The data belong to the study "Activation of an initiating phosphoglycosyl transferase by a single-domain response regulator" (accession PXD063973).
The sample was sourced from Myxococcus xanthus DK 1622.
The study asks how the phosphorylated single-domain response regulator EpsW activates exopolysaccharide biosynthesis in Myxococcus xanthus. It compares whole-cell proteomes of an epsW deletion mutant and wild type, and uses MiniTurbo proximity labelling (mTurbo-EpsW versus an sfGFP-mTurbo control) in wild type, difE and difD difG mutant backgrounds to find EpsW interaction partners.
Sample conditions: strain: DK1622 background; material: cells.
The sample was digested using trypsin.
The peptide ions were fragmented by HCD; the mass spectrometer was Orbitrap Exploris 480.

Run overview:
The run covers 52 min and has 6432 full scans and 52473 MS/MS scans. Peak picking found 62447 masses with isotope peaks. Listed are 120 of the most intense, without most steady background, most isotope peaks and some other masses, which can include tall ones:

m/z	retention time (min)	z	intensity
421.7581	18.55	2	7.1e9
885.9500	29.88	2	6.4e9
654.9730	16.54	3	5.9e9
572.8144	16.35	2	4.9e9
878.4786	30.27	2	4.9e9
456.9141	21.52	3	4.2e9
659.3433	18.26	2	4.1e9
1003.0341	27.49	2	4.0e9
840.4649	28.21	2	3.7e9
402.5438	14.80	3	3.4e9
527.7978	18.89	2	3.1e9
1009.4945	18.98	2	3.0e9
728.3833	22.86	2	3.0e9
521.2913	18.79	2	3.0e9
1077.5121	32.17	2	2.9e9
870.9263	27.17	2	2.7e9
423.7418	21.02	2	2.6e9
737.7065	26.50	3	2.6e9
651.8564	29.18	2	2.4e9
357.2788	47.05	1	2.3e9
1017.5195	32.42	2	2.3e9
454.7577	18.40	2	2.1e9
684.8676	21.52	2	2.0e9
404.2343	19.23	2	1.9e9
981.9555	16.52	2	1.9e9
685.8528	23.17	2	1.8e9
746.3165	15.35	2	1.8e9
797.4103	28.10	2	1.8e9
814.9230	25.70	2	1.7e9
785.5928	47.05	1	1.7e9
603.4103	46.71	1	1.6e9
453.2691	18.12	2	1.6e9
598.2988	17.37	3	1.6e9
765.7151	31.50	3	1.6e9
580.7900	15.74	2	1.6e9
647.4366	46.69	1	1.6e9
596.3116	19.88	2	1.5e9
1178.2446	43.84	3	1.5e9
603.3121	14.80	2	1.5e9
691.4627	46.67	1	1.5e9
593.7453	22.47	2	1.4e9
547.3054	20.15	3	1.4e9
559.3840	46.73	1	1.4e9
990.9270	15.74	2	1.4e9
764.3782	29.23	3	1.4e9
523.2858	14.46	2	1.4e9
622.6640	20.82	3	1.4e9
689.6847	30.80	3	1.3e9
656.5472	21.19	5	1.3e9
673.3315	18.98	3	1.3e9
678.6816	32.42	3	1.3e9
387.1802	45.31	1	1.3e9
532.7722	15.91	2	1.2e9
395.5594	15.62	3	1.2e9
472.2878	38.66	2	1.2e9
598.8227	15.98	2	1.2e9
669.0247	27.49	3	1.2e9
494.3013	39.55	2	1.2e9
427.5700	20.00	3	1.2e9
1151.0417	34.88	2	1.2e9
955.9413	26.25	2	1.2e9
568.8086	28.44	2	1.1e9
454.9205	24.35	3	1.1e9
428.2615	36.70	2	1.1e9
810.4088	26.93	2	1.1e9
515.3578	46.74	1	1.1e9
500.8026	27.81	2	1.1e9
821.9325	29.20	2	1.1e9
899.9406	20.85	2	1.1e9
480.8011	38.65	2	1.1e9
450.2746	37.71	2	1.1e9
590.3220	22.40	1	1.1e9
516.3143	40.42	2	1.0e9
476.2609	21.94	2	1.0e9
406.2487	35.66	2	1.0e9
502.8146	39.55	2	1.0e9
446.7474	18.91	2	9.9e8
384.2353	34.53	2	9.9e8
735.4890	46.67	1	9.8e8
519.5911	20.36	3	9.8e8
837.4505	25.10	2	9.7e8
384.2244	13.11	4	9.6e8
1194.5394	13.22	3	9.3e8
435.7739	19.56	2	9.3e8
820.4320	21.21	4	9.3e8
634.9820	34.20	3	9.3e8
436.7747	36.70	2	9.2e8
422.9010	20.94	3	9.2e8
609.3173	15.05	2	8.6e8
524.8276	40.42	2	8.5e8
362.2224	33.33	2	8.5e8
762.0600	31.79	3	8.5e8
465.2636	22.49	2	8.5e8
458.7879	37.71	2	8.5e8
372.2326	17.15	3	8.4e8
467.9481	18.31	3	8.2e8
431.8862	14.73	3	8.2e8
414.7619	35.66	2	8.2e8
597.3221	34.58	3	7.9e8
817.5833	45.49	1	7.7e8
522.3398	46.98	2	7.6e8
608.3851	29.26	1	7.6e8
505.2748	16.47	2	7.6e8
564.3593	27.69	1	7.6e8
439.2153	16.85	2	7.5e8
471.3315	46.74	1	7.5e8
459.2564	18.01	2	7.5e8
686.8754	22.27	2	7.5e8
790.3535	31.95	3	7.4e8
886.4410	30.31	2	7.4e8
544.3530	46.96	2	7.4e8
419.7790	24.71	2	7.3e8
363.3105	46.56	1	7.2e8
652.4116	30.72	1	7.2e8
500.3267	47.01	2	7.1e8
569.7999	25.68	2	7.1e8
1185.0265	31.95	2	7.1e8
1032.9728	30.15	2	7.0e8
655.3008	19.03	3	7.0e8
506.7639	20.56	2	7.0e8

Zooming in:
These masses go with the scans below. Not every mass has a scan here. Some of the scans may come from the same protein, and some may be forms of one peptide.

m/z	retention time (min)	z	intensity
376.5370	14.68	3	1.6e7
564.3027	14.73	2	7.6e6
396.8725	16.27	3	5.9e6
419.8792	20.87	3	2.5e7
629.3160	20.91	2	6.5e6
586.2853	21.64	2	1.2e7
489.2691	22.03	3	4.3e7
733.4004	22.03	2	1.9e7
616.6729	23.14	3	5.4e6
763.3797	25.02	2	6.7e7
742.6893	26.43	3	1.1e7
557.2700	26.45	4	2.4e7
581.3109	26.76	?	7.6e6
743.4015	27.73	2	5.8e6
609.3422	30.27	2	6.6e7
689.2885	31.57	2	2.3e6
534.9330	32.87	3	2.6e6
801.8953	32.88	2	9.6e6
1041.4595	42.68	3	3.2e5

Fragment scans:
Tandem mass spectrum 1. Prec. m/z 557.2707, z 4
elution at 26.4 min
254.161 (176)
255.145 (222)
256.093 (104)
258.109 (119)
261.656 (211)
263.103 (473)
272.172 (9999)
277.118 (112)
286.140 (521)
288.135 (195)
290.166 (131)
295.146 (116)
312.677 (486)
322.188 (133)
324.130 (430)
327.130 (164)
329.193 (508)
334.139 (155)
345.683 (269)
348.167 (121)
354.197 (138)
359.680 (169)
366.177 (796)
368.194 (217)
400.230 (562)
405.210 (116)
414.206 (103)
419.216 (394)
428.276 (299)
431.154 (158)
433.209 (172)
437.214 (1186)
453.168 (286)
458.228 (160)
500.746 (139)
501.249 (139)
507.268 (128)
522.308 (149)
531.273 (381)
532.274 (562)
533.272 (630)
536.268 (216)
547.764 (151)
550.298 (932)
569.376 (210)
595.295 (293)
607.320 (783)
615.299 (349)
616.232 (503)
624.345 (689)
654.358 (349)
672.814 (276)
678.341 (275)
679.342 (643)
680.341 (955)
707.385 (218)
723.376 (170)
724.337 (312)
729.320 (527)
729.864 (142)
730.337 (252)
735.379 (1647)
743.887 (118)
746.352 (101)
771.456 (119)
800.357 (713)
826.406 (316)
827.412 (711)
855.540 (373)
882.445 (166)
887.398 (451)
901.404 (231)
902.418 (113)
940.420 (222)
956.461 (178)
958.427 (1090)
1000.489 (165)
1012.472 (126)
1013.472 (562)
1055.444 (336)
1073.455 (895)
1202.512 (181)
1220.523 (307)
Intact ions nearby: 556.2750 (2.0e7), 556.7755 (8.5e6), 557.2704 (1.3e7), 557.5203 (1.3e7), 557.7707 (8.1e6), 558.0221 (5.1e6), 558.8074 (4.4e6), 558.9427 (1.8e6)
Candidate: DLHALGQFDGTALYEHADPR
Probability correct: 99%
Source protein: 1,4-alpha-glucan branching enzyme GlgB (glgB, Q1D654)
Explained peaks:
272.172 → y2
595.295 → y5
724.337 → y6
887.398 → y7
1000.489 → y8
500.746 → y8++
536.268 → y9++
615.299 → y11++
672.814 → y12++
746.352 → y13++
366.177 → b3
437.214 → b4
550.298 → b5
607.320 → b6
735.379 → b7
368.194 → b7++
882.445 → b8
254.161 → y2-H2O
255.145 → y2-NH3
348.167 → b3-H2O
359.680 → b7-NH3++
707.385 → a7
263.103 → int. FD
322.188 → int. LHA
324.130 → int. HAD
501.249 → y8++ M+1
Apparently also in the isolation window: VGEFFMAPGR, 2+, precursor 555.77. Ions: b3 286.140, y3 329.193, y4 400.230, b4 433.209, y5 531.273, y6 678.341

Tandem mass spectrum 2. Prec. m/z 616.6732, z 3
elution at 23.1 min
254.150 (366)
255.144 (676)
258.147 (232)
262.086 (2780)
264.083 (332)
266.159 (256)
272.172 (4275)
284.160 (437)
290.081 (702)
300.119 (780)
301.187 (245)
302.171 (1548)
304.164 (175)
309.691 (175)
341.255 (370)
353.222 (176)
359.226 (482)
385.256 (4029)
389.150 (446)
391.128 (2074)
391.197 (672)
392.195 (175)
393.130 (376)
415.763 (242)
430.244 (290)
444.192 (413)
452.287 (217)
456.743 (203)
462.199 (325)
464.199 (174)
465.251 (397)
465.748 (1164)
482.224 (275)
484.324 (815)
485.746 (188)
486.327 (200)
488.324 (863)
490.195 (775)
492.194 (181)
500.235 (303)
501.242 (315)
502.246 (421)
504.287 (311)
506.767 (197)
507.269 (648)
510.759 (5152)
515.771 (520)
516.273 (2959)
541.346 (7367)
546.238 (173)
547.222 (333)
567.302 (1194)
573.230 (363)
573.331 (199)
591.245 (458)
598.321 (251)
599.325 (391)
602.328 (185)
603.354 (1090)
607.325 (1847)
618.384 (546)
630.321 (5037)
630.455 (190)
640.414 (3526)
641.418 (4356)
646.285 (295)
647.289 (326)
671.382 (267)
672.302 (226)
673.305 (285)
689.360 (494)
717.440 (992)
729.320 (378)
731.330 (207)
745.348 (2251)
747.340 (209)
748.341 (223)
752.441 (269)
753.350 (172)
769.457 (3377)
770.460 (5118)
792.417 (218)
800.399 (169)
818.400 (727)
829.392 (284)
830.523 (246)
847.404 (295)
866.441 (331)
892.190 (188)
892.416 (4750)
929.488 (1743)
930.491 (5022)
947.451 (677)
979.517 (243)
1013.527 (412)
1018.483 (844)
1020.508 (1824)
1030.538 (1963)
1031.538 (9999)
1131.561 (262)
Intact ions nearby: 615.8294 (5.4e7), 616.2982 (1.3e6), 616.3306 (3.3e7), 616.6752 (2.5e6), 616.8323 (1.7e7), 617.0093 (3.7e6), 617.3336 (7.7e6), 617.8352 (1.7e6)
Candidate: unassigned
Seems to contain ions of: SITC[+57.0215]EVGVLPR, 2+, precursor 615.83. Ions: y2 272.172, b3 302.171, y3 385.256, b4 462.199, y4 484.324, y5 541.346, b5 591.245, y6 640.414, y7 769.457, y8 929.488, y9 1030.538

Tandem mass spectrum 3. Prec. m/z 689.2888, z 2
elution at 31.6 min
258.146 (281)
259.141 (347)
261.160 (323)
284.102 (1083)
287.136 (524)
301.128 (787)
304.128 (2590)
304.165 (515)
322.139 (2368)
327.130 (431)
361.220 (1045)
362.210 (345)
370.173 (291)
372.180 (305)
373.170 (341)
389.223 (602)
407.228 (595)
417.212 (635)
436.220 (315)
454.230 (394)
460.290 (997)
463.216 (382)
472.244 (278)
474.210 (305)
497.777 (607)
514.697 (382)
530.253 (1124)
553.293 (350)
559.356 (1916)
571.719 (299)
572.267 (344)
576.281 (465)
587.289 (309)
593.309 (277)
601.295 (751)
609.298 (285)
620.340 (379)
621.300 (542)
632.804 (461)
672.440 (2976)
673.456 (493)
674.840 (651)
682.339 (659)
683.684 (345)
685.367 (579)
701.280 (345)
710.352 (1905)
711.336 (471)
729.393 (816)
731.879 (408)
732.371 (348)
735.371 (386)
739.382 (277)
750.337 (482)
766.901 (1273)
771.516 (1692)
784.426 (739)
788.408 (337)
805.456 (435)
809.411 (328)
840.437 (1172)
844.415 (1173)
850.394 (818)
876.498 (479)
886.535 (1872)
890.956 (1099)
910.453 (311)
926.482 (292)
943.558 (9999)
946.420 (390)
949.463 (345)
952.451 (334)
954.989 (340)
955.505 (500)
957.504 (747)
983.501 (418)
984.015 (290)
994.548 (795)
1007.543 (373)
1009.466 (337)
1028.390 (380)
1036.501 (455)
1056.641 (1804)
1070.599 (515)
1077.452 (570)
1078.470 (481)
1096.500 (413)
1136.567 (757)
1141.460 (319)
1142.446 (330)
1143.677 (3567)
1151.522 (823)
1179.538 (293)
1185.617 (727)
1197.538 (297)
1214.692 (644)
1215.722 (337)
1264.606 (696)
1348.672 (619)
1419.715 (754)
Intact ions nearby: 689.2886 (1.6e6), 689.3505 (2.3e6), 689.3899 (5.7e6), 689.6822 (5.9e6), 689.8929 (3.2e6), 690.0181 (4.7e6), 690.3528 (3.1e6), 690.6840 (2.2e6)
Candidate: WNMGWMHDTLS
Probability correct: 30%
Source protein: 1,4-alpha-glucan branching enzyme GlgB (glgB, Q1D654), if the peptide is right
Explained peaks:
572.267 → y5
946.420 → y8
1077.452 → y9
301.128 → b2
284.102 → b2-NH3
571.719 → b9-NH3++

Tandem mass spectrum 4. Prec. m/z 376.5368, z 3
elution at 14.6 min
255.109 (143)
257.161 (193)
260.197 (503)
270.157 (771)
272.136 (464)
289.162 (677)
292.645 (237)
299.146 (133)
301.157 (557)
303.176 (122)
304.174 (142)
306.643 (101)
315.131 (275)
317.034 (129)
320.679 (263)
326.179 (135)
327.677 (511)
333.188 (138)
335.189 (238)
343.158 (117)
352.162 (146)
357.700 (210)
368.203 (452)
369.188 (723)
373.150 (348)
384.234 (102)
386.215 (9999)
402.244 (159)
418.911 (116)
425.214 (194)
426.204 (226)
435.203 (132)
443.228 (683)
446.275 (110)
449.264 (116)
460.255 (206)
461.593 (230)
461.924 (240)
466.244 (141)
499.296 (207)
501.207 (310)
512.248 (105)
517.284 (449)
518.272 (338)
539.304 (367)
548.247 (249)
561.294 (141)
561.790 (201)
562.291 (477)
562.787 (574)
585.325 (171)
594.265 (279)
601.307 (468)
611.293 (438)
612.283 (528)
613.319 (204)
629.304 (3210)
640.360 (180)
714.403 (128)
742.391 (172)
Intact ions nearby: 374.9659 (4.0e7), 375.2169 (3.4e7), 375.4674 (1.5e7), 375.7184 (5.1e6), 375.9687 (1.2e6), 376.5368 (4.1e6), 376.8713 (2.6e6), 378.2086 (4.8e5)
Candidate: KQGEWIPNR
Probability correct: 99%
Source protein: 1,4-alpha-glucan branching enzyme GlgB (glgB, Q1D654)
Explained peaks:
289.162 → y2
386.215 → y3
499.296 → y4
257.161 → b2
443.228 → b4
629.304 → b5
742.391 → b6
272.136 → y2-NH3
368.203 → y3-H2O
369.188 → y3-NH3
425.214 → b4-H2O
611.293 → b5-H2O
612.283 → b5-NH3
306.643 → b5-NH3++
601.307 → a5
315.131 → int. QGE
373.150 → int. GEW
501.207 → int. QGEW

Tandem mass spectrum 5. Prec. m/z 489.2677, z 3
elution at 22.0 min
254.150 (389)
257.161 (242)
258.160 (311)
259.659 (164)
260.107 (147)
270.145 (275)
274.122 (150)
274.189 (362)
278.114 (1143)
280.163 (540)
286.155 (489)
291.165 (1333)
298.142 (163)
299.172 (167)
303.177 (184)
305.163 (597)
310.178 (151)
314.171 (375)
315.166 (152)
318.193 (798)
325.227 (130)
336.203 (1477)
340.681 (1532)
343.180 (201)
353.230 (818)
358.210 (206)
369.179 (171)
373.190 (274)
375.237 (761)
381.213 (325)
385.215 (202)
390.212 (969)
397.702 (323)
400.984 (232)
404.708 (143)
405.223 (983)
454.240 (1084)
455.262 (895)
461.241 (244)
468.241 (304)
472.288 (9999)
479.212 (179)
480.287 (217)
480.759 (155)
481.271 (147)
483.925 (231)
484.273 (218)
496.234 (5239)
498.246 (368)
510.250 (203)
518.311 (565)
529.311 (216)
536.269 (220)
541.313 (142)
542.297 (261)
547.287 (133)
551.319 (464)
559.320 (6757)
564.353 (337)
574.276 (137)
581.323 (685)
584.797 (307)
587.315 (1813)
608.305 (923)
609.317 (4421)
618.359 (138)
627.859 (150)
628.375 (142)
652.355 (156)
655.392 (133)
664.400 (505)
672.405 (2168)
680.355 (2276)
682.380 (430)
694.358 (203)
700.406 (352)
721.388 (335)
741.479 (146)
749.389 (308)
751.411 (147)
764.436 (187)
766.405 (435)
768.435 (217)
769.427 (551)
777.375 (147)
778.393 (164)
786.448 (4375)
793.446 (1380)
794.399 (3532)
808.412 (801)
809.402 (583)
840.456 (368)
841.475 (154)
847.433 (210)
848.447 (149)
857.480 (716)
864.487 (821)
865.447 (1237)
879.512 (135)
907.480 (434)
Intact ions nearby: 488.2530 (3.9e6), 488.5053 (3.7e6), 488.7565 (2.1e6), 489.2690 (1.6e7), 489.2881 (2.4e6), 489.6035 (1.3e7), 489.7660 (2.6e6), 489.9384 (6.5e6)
Candidate: HVVC[+57.0215]IANLSPTVR
Probability correct: 99%
Source protein: 1,4-alpha-glucan branching enzyme GlgB (glgB, Q1D654)
Explained peaks:
274.189 → y2
375.237 → y3
472.288 → y4
559.320 → y5
280.163 → y5++
672.405 → y6
786.448 → y7
857.480 → y8
336.203 → b3
496.234 → b4
609.317 → b5
305.163 → b5++
680.355 → b6
340.681 → b6++
794.399 → b7
397.702 → b7++
907.480 → b8
257.161 → y2-NH3
358.210 → y3-NH3
455.262 → y4-NH3
541.313 → y5-H2O
542.297 → y5-NH3
768.435 → y7-H2O
769.427 → y7-NH3
385.215 → y7-NH3++
840.456 → y8-NH3
318.193 → b3-H2O
777.375 → b7-NH3
468.241 → a4
581.323 → a5
766.405 → a7
260.107 → int. VC[+57.0215]
274.122 → int. C[+57.0215]I
299.172 → int. IAN
315.166 → int. NLS
373.190 → int. VC[+57.0215]I
Apparently also in the isolation window: LAELAVAYK, 2+, precursor 489.29. Ions: y2 310.178, b3 314.171, y3 381.213, y5 551.319, y6 664.400, y7 793.446, y8 864.487

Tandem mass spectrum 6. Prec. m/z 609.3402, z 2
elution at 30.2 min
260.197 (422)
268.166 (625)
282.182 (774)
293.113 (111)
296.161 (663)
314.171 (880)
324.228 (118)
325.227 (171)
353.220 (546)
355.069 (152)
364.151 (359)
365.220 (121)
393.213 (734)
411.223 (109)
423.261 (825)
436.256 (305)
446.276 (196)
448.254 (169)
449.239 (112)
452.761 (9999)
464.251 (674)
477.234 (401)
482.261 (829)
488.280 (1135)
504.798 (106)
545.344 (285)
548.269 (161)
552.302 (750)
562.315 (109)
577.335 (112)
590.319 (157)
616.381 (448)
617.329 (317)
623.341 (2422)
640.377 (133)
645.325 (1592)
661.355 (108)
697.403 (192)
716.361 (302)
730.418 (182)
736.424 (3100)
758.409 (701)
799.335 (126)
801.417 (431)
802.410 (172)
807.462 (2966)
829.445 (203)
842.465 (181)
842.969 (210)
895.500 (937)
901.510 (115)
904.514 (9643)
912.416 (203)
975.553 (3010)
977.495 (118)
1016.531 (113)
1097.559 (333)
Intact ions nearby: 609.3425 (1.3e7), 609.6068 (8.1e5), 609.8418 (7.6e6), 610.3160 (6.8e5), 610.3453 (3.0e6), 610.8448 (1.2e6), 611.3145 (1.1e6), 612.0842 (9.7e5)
Candidate: ELAPALAEYIK
Probability correct: 99%
Source protein: 1,4-alpha-glucan branching enzyme GlgB (glgB, Q1D654)
Explained peaks:
260.197 → y2
423.261 → y3
552.302 → y4
623.341 → y5
736.424 → y6
807.462 → y7
904.514 → y8
452.761 → y8++
975.553 → y9
488.280 → y9++
314.171 → b3
411.223 → b4
482.261 → b5
296.161 → b3-H2O
393.213 → b4-H2O
464.251 → b5-H2O
577.335 → b6-H2O
282.182 → int. LAP
293.113 → int. EY
353.220 → int. LAPA
364.151 → int. AEY
477.234 → int. LAEY
645.325 → int. PALAEY

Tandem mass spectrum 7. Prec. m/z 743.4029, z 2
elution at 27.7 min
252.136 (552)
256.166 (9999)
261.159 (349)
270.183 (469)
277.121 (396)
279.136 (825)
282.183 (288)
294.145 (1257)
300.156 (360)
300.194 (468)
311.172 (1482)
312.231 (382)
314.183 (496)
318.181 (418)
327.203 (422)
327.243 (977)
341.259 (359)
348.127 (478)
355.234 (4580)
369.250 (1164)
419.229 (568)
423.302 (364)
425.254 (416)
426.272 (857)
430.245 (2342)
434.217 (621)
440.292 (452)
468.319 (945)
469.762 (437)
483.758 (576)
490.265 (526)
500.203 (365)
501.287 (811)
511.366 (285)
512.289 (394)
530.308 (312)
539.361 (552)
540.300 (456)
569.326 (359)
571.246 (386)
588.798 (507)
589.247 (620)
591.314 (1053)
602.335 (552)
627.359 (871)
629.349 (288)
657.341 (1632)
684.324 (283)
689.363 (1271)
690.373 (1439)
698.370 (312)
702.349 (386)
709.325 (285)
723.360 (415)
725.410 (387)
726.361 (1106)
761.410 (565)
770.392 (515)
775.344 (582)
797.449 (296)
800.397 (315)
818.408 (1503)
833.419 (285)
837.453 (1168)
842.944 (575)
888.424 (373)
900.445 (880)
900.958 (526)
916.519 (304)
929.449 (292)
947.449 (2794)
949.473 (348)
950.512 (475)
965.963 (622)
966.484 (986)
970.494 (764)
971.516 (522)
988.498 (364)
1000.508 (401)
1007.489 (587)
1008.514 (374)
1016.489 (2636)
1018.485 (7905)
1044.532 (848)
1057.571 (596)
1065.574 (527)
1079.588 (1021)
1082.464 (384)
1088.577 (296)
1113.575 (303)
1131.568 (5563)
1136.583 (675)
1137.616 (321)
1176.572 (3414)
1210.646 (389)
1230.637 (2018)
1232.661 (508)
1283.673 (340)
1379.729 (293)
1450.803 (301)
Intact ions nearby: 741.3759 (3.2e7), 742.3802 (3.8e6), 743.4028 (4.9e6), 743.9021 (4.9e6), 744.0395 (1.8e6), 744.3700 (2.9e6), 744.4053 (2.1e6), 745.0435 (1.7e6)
Candidate: GVVVIAEESTAWPK
Probability correct: 99%
Source protein: 1,4-alpha-glucan branching enzyme GlgB (glgB, Q1D654)
Explained peaks:
430.245 → y3
501.287 → y4
602.335 → y5
689.363 → y6
818.408 → y7
947.449 → y8
1018.485 → y9
1131.568 → y10
1230.637 → y11
256.166 → b3
355.234 → b4
468.319 → b5
539.361 → b6
797.449 → b8
800.397 → y7-H2O
312.231 → int. VVI

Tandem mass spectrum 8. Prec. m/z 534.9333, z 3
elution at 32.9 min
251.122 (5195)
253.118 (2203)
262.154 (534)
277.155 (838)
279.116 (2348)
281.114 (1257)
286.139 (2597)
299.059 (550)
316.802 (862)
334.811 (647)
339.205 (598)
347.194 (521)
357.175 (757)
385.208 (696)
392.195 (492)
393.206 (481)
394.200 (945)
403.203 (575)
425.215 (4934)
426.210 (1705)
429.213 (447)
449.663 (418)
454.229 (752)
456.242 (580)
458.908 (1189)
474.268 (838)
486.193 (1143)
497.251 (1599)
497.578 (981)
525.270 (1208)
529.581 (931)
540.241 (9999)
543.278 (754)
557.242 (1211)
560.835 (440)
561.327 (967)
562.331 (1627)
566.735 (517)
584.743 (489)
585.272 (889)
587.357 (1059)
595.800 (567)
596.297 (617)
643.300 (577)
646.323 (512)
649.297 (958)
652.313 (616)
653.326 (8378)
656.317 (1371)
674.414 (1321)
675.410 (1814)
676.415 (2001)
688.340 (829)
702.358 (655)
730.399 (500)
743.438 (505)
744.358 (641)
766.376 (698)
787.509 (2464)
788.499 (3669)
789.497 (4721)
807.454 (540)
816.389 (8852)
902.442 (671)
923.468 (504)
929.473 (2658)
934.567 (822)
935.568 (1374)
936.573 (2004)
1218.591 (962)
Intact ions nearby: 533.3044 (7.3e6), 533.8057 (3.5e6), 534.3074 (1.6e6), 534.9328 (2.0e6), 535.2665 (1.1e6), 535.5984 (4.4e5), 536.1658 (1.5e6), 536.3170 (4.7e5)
Candidate: VDAVASMLYLDYSR
Probability correct: 99%
Source protein: 1,4-alpha-glucan branching enzyme GlgB (glgB, Q1D654)
Explained peaks:
262.154 → y2
425.215 → y3
540.241 → y4
653.326 → y5
816.389 → y6
929.473 → y7
1218.591 → y10
286.139 → b3
385.208 → b4
456.242 → b5
543.278 → b6
525.270 → b6-H2O
277.155 → int. LY
357.175 → int. DAVA
403.203 → int. ASML

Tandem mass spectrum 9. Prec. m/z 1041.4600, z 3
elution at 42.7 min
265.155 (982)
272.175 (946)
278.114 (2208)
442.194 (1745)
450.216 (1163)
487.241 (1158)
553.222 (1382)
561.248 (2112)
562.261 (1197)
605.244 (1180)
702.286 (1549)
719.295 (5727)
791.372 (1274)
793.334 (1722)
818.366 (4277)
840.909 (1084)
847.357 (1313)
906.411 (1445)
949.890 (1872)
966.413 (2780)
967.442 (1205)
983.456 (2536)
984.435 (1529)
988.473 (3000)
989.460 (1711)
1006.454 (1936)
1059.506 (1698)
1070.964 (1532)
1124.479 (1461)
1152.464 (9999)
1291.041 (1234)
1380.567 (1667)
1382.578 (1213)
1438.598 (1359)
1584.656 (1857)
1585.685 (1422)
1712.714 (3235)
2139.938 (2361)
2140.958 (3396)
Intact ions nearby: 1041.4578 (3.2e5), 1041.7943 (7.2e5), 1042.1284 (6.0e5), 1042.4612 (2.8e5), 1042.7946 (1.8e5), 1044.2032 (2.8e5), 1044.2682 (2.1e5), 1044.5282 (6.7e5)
Candidate: DMPALHDADGEPMGFQWLQPDSAAYNVF
Probability correct: 90%
Source protein: 1,4-alpha-glucan branching enzyme GlgB (glgB, Q1D654)
Explained peaks:
265.155 → y2
983.456 → y9
966.413 → b9
1152.464 → b11
1380.567 → b13
719.295 → b14++
1584.656 → b15
1712.714 → b16
949.890 → b17++
1006.454 → b18++
2139.938 → b19
1291.041 → b24++
1124.479 → a11
278.114 → int. YN
442.194 → int. PDSAA
561.248 → int. PMGFQ
2140.958 → b19 M+1

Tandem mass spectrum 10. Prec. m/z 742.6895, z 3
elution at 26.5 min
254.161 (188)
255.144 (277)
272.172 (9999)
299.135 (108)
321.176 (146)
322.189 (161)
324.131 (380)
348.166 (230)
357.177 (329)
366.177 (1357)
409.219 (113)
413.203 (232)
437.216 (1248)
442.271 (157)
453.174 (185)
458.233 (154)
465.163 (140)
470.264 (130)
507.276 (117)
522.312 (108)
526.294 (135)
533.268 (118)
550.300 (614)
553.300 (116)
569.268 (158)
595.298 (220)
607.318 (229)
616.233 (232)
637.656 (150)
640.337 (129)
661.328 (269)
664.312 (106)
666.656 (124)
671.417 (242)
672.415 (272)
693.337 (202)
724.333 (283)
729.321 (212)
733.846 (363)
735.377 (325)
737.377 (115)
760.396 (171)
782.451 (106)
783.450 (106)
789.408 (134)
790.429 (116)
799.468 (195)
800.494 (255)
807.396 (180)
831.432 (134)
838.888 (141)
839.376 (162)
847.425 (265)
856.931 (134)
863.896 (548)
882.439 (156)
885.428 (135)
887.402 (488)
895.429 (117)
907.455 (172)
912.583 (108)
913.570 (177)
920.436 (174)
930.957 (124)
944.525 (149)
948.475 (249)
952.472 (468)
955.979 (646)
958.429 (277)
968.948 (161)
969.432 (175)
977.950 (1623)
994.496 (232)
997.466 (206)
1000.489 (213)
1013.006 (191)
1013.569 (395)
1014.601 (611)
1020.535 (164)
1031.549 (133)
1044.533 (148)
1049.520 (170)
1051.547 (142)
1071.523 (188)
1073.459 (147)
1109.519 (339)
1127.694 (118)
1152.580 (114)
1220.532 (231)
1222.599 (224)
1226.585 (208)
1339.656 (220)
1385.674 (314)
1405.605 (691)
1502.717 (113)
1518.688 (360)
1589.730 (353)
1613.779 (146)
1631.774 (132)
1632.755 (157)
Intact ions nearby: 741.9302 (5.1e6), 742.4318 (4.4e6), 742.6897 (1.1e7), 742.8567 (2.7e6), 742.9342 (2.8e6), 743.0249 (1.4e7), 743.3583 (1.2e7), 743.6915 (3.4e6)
The same neutral mass as scan 1, at another charge and at about the same time. Shared peaks include scan 1's b6, b7, b8, y2, y5, y6, y7 and y8.
Candidate: DLHALGQFDGTALYEHADPR
Probability correct: 99%
Source protein: 1,4-alpha-glucan branching enzyme GlgB (glgB, Q1D654)
Explained peaks:
272.172 → y2
458.233 → y4
595.298 → y5
724.333 → y6
887.402 → y7
1000.489 → y8
1071.523 → y9
838.888 → y15++
895.429 → y16++
930.957 → y17++
666.656 → y18+++
366.177 → b3
437.216 → b4
550.300 → b5
607.318 → b6
735.377 → b7
882.439 → b8
997.466 → b9
1226.585 → b12
1339.656 → b13
1502.717 → b14
1631.774 → b15
920.436 → b17++
977.950 → b18++
254.161 → y2-H2O
255.144 → y2-NH3
348.166 → b3-H2O
569.268 → b11-H2O++
661.328 → b13-H2O++
1613.779 → b15-H2O
807.396 → b15-H2O++
968.948 → b18-H2O++
969.432 → b18-NH3++
409.219 → a4
322.189 → int. LHA
324.131 → int. HAD
453.174 → int. EHAD
Apparently also in the isolation window: AGAGAHPLLGVSFTTSVQQETR, 3+, precursor 743.06. Ions: y4 533.268, y6 760.396, y7 847.425, y8 948.475, y9 1049.520

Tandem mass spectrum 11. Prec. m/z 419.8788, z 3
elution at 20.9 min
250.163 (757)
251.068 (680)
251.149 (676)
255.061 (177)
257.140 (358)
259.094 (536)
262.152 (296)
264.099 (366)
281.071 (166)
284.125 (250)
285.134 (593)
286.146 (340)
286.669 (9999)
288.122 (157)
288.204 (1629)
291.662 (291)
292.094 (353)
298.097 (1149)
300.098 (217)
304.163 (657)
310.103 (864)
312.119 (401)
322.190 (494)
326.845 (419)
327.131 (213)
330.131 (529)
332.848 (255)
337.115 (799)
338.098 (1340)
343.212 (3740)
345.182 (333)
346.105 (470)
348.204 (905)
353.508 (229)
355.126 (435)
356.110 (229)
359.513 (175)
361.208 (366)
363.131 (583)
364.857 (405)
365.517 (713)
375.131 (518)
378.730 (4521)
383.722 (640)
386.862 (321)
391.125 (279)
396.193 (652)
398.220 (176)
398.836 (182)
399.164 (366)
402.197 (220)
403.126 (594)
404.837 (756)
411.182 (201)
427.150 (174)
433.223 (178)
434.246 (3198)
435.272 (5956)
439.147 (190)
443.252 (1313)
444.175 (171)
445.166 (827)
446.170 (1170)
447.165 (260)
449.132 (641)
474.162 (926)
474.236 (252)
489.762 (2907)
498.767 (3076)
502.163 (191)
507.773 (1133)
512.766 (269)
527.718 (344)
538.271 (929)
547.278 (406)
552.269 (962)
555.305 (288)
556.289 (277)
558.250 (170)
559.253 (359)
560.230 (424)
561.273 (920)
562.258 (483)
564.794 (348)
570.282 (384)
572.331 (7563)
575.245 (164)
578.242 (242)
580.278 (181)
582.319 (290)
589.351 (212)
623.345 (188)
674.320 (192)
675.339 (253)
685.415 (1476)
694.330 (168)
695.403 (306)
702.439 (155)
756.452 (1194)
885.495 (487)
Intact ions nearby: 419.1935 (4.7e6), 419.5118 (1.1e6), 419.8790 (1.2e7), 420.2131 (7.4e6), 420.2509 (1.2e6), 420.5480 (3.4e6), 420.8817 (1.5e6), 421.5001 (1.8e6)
Candidate: ENEEAIHFLR
Probability correct: 99%
Source protein: 1,4-alpha-glucan branching enzyme GlgB (glgB, Q1D654)
Explained peaks:
288.204 → y2
435.272 → y3
572.331 → y4
286.669 → y4++
685.415 → y5
343.212 → y5++
756.452 → y6
378.730 → y6++
885.495 → y7
443.252 → y7++
507.773 → y8++
564.794 → y9++
555.305 → y4-NH3
434.246 → y7-H2O++
498.767 → y8-H2O++
355.126 → b3-H2O
356.110 → b3-NH3
251.149 → int. IH
257.140 → int. HF-CO
259.094 → int. EE
285.134 → int. HF
312.119 → int. EEA-H2O
322.190 → int. AIH
330.131 → int. EEA
398.220 → int. IHF
444.175 → int. NEEA

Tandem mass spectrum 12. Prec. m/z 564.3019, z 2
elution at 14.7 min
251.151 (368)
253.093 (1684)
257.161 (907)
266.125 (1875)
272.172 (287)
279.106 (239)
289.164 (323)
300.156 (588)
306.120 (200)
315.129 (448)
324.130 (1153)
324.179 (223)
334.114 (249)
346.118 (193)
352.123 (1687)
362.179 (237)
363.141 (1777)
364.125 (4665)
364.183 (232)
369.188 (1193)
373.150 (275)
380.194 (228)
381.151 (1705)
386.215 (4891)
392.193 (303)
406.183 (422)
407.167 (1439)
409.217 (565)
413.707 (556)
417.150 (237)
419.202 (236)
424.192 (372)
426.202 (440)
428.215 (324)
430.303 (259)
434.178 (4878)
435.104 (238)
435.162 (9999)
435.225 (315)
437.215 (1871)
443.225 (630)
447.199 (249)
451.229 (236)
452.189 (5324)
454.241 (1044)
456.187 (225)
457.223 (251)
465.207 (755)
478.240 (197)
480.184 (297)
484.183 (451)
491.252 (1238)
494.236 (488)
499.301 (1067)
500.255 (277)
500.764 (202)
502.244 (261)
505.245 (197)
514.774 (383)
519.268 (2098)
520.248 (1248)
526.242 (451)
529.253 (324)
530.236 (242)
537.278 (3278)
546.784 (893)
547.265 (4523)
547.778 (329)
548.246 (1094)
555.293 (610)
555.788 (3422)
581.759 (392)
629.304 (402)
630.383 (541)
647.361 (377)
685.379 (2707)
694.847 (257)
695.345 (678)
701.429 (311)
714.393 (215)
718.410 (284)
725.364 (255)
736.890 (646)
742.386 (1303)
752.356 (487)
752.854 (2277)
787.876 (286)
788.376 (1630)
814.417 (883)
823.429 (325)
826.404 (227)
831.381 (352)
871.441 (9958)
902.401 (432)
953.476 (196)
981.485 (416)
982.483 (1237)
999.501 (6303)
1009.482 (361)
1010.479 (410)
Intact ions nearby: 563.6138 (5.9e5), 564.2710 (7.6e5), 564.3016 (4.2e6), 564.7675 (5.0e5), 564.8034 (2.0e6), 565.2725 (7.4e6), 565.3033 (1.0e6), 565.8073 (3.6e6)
The same neutral mass as scan 4, in a different charge state and at about the same time. Recurring here: scan 4's b2, b4, b5, b6, y2, y3 and y4.
Candidate: KQGEWIPNR
Probability correct: 99%
Source protein: 1,4-alpha-glucan branching enzyme GlgB (glgB, Q1D654)
Explained peaks:
289.164 → y2
386.215 → y3
499.301 → y4
685.379 → y5
814.417 → y6
871.441 → y7
999.501 → y8
500.255 → y8++
257.161 → b2
443.225 → b4
629.304 → b5
742.386 → b6
953.476 → b8
369.188 → y3-NH3
981.485 → y8-H2O
982.483 → y8-NH3
491.252 → y8-H2O++
426.202 → b4-NH3
725.364 → b6-NH3
714.393 → a6
555.293 → parent-H2O++
555.788 → parent-NH3++
315.129 → int. QGE
373.150 → int. GEW

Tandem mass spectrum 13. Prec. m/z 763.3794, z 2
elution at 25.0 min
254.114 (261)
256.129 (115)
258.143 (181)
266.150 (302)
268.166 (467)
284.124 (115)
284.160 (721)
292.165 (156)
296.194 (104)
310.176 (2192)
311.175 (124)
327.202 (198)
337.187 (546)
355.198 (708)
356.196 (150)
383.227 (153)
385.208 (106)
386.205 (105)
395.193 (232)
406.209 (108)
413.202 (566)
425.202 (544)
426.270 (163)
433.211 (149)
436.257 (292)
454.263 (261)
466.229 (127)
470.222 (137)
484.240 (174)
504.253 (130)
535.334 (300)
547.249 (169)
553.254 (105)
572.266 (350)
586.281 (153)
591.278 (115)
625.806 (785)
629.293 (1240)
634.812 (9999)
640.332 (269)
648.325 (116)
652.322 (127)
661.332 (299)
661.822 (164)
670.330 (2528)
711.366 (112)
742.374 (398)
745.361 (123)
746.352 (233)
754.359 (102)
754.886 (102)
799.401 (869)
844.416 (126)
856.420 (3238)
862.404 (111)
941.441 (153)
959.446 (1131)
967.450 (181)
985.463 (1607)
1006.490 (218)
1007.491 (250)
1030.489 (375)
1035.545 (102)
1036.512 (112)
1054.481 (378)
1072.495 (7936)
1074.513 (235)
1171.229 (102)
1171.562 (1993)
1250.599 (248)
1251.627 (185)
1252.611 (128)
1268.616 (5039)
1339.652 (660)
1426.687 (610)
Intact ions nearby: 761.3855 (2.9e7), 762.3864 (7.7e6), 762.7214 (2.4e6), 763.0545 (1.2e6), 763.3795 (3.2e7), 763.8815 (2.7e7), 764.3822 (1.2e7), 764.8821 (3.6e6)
Candidate: VSAPVSEGGLGFDYK
Probability correct: 99%
Source protein: 1,4-alpha-glucan branching enzyme GlgB (glgB, Q1D654)
Explained peaks:
310.176 → y2
425.202 → y3
572.266 → y4
629.293 → y5
742.374 → y6
799.401 → y7
856.420 → y8
985.463 → y9
1072.495 → y10
1171.562 → y11
586.281 → y11++
1268.616 → y12
634.812 → y12++
1339.652 → y13
1426.687 → y14
258.143 → b3
355.198 → b4
454.263 → b5
292.165 → y2-H2O
967.450 → y9-H2O
1054.481 → y10-H2O
1250.599 → y12-H2O
625.806 → y12-H2O++
661.822 → y13-NH3++
337.187 → b4-H2O
436.257 → b5-H2O
327.202 → a4
426.270 → a5
256.129 → int. SAP
266.150 → int. PVS-H2O
268.166 → int. APV
284.160 → int. PVS
413.202 → int. PVSE
433.211 → int. LGFD
470.222 → int. PVSEG

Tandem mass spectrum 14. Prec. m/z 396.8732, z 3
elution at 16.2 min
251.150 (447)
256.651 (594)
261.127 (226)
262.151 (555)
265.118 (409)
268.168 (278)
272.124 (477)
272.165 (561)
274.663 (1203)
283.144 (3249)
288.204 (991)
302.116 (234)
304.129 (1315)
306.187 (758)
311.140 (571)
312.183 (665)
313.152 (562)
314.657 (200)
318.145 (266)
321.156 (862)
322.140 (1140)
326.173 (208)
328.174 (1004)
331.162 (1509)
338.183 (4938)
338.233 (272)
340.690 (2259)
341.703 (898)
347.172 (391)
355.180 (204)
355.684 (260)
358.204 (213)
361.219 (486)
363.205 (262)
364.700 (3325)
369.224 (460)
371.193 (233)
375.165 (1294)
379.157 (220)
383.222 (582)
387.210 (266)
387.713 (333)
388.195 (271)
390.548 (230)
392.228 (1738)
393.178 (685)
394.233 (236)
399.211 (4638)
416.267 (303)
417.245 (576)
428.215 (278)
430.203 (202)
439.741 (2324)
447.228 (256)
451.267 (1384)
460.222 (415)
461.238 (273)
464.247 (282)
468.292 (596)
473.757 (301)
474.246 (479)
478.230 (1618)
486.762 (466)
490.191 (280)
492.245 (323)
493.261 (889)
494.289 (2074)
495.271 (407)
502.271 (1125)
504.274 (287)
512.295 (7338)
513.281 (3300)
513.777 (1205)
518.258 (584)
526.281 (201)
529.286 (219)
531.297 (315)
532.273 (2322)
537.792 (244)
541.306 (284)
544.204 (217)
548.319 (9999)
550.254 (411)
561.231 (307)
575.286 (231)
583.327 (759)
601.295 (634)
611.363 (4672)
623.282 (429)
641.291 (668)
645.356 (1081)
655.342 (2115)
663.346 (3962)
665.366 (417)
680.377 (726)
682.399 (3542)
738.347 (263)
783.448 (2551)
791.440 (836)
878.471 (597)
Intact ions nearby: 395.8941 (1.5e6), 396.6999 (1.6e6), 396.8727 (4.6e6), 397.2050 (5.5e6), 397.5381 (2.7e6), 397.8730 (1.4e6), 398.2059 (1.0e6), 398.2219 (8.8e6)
Candidate: YFSKDPIYR
Probability correct: 99%
Source protein: 1,4-alpha-glucan branching enzyme GlgB (glgB, Q1D654)
Explained peaks:
338.183 → y2
451.267 → y3
548.319 → y4
274.663 → y4++
663.346 → y5
791.440 → y6
878.471 → y7
439.741 → y7++
311.140 → b2
641.291 → b5
738.347 → b6
531.297 → y4-NH3
387.713 → y6-NH3++
504.274 → y8-H2O++
623.282 → b5-H2O
283.144 → a2
313.152 → int. SKD-H2O
326.173 → int. DPI
331.162 → int. SKD
363.205 → int. FSK
428.215 → int. SKDP
478.230 → int. FSKD

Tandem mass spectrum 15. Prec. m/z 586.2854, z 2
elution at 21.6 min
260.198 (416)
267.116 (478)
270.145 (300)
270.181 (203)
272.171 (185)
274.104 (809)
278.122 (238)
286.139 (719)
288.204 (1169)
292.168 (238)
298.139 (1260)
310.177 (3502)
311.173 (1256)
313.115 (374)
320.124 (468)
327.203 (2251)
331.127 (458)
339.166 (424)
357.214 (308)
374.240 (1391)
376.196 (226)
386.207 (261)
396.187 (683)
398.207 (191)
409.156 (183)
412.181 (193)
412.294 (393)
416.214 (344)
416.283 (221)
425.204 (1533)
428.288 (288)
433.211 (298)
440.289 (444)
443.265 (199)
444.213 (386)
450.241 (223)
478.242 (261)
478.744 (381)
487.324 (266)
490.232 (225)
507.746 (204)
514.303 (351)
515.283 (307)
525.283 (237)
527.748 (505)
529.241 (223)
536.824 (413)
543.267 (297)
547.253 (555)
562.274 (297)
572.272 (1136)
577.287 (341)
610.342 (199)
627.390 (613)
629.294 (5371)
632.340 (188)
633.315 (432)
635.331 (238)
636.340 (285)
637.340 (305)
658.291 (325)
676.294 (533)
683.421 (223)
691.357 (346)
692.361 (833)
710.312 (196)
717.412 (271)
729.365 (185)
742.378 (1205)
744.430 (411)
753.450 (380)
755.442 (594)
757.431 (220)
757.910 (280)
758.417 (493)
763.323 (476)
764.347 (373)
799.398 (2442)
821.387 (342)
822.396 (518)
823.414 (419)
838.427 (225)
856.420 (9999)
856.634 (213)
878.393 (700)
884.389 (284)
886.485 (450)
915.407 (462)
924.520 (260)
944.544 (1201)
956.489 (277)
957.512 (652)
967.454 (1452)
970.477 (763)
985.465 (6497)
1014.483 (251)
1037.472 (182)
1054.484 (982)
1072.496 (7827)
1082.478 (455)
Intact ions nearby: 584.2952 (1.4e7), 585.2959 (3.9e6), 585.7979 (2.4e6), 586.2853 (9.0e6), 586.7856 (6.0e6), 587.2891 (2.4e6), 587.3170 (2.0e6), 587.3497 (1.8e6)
Relative to scan 13, this peptide measures about 354.19 Da lighter. Shared peaks include that scan's y3, y4, y5, y6, y7, y8, y9 and y10.
Candidate: VSEGGLGFDYK
Probability correct: 99%
Source protein: 1,4-alpha-glucan branching enzyme GlgB (glgB, Q1D654)
Explained peaks:
310.177 → y2
425.204 → y3
572.272 → y4
629.294 → y5
742.378 → y6
799.398 → y7
856.420 → y8
985.465 → y9
1072.496 → y10
292.168 → y2-H2O
967.454 → y9-H2O
1054.484 → y10-H2O
527.748 → y10-H2O++
298.139 → b3-H2O
412.181 → b5-H2O
729.365 → b8-H2O
274.104 → int. SEG
320.124 → int. GFD
331.127 → int. SEGG
433.211 → int. LGFD

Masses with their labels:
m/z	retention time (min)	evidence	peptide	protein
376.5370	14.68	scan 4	KQGEWIPNR	glgB
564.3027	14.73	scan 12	KQGEWIPNR	glgB
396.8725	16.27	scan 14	YFSKDPIYR	glgB
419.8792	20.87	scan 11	ENEEAIHFLR	glgB
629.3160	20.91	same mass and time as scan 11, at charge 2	ENEEAIHFLR	glgB
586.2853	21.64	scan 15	VSEGGLGFDYK	glgB
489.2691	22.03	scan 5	HVVC[+57.0215]IANLSPTVR	glgB
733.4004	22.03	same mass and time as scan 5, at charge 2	HVVC[+57.0215]IANLSPTVR	glgB
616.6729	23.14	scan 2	no label	-
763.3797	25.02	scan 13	VSAPVSEGGLGFDYK	glgB
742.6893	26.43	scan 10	DLHALGQFDGTALYEHADPR	glgB
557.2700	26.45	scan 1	DLHALGQFDGTALYEHADPR	glgB
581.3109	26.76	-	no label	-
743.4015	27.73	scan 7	GVVVIAEESTAWPK	glgB
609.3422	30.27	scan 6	ELAPALAEYIK	glgB
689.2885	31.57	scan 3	WNMGWMHDTLS (only a guess)	glgB, if the peptide is right
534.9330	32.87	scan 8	VDAVASMLYLDYSR	glgB
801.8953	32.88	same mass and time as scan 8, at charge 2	VDAVASMLYLDYSR	glgB
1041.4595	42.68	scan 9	DMPALHDADGEPMGFQWLQPDSAAYNVF	glgB

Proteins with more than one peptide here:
- Scans 1, 4, 5, 6, 7, 8, 9, 10, 11, 12, 13, 14 and 15: 11 peptides of 1,4-alpha-glucan branching enzyme GlgB (glgB, Q1D654). These scans cover residues 276-286, 353-372, 413-435, 440-449, 461-489, 501-509, 619-646 and 658-670 of its 734 residues. Scan 3 may belong here too.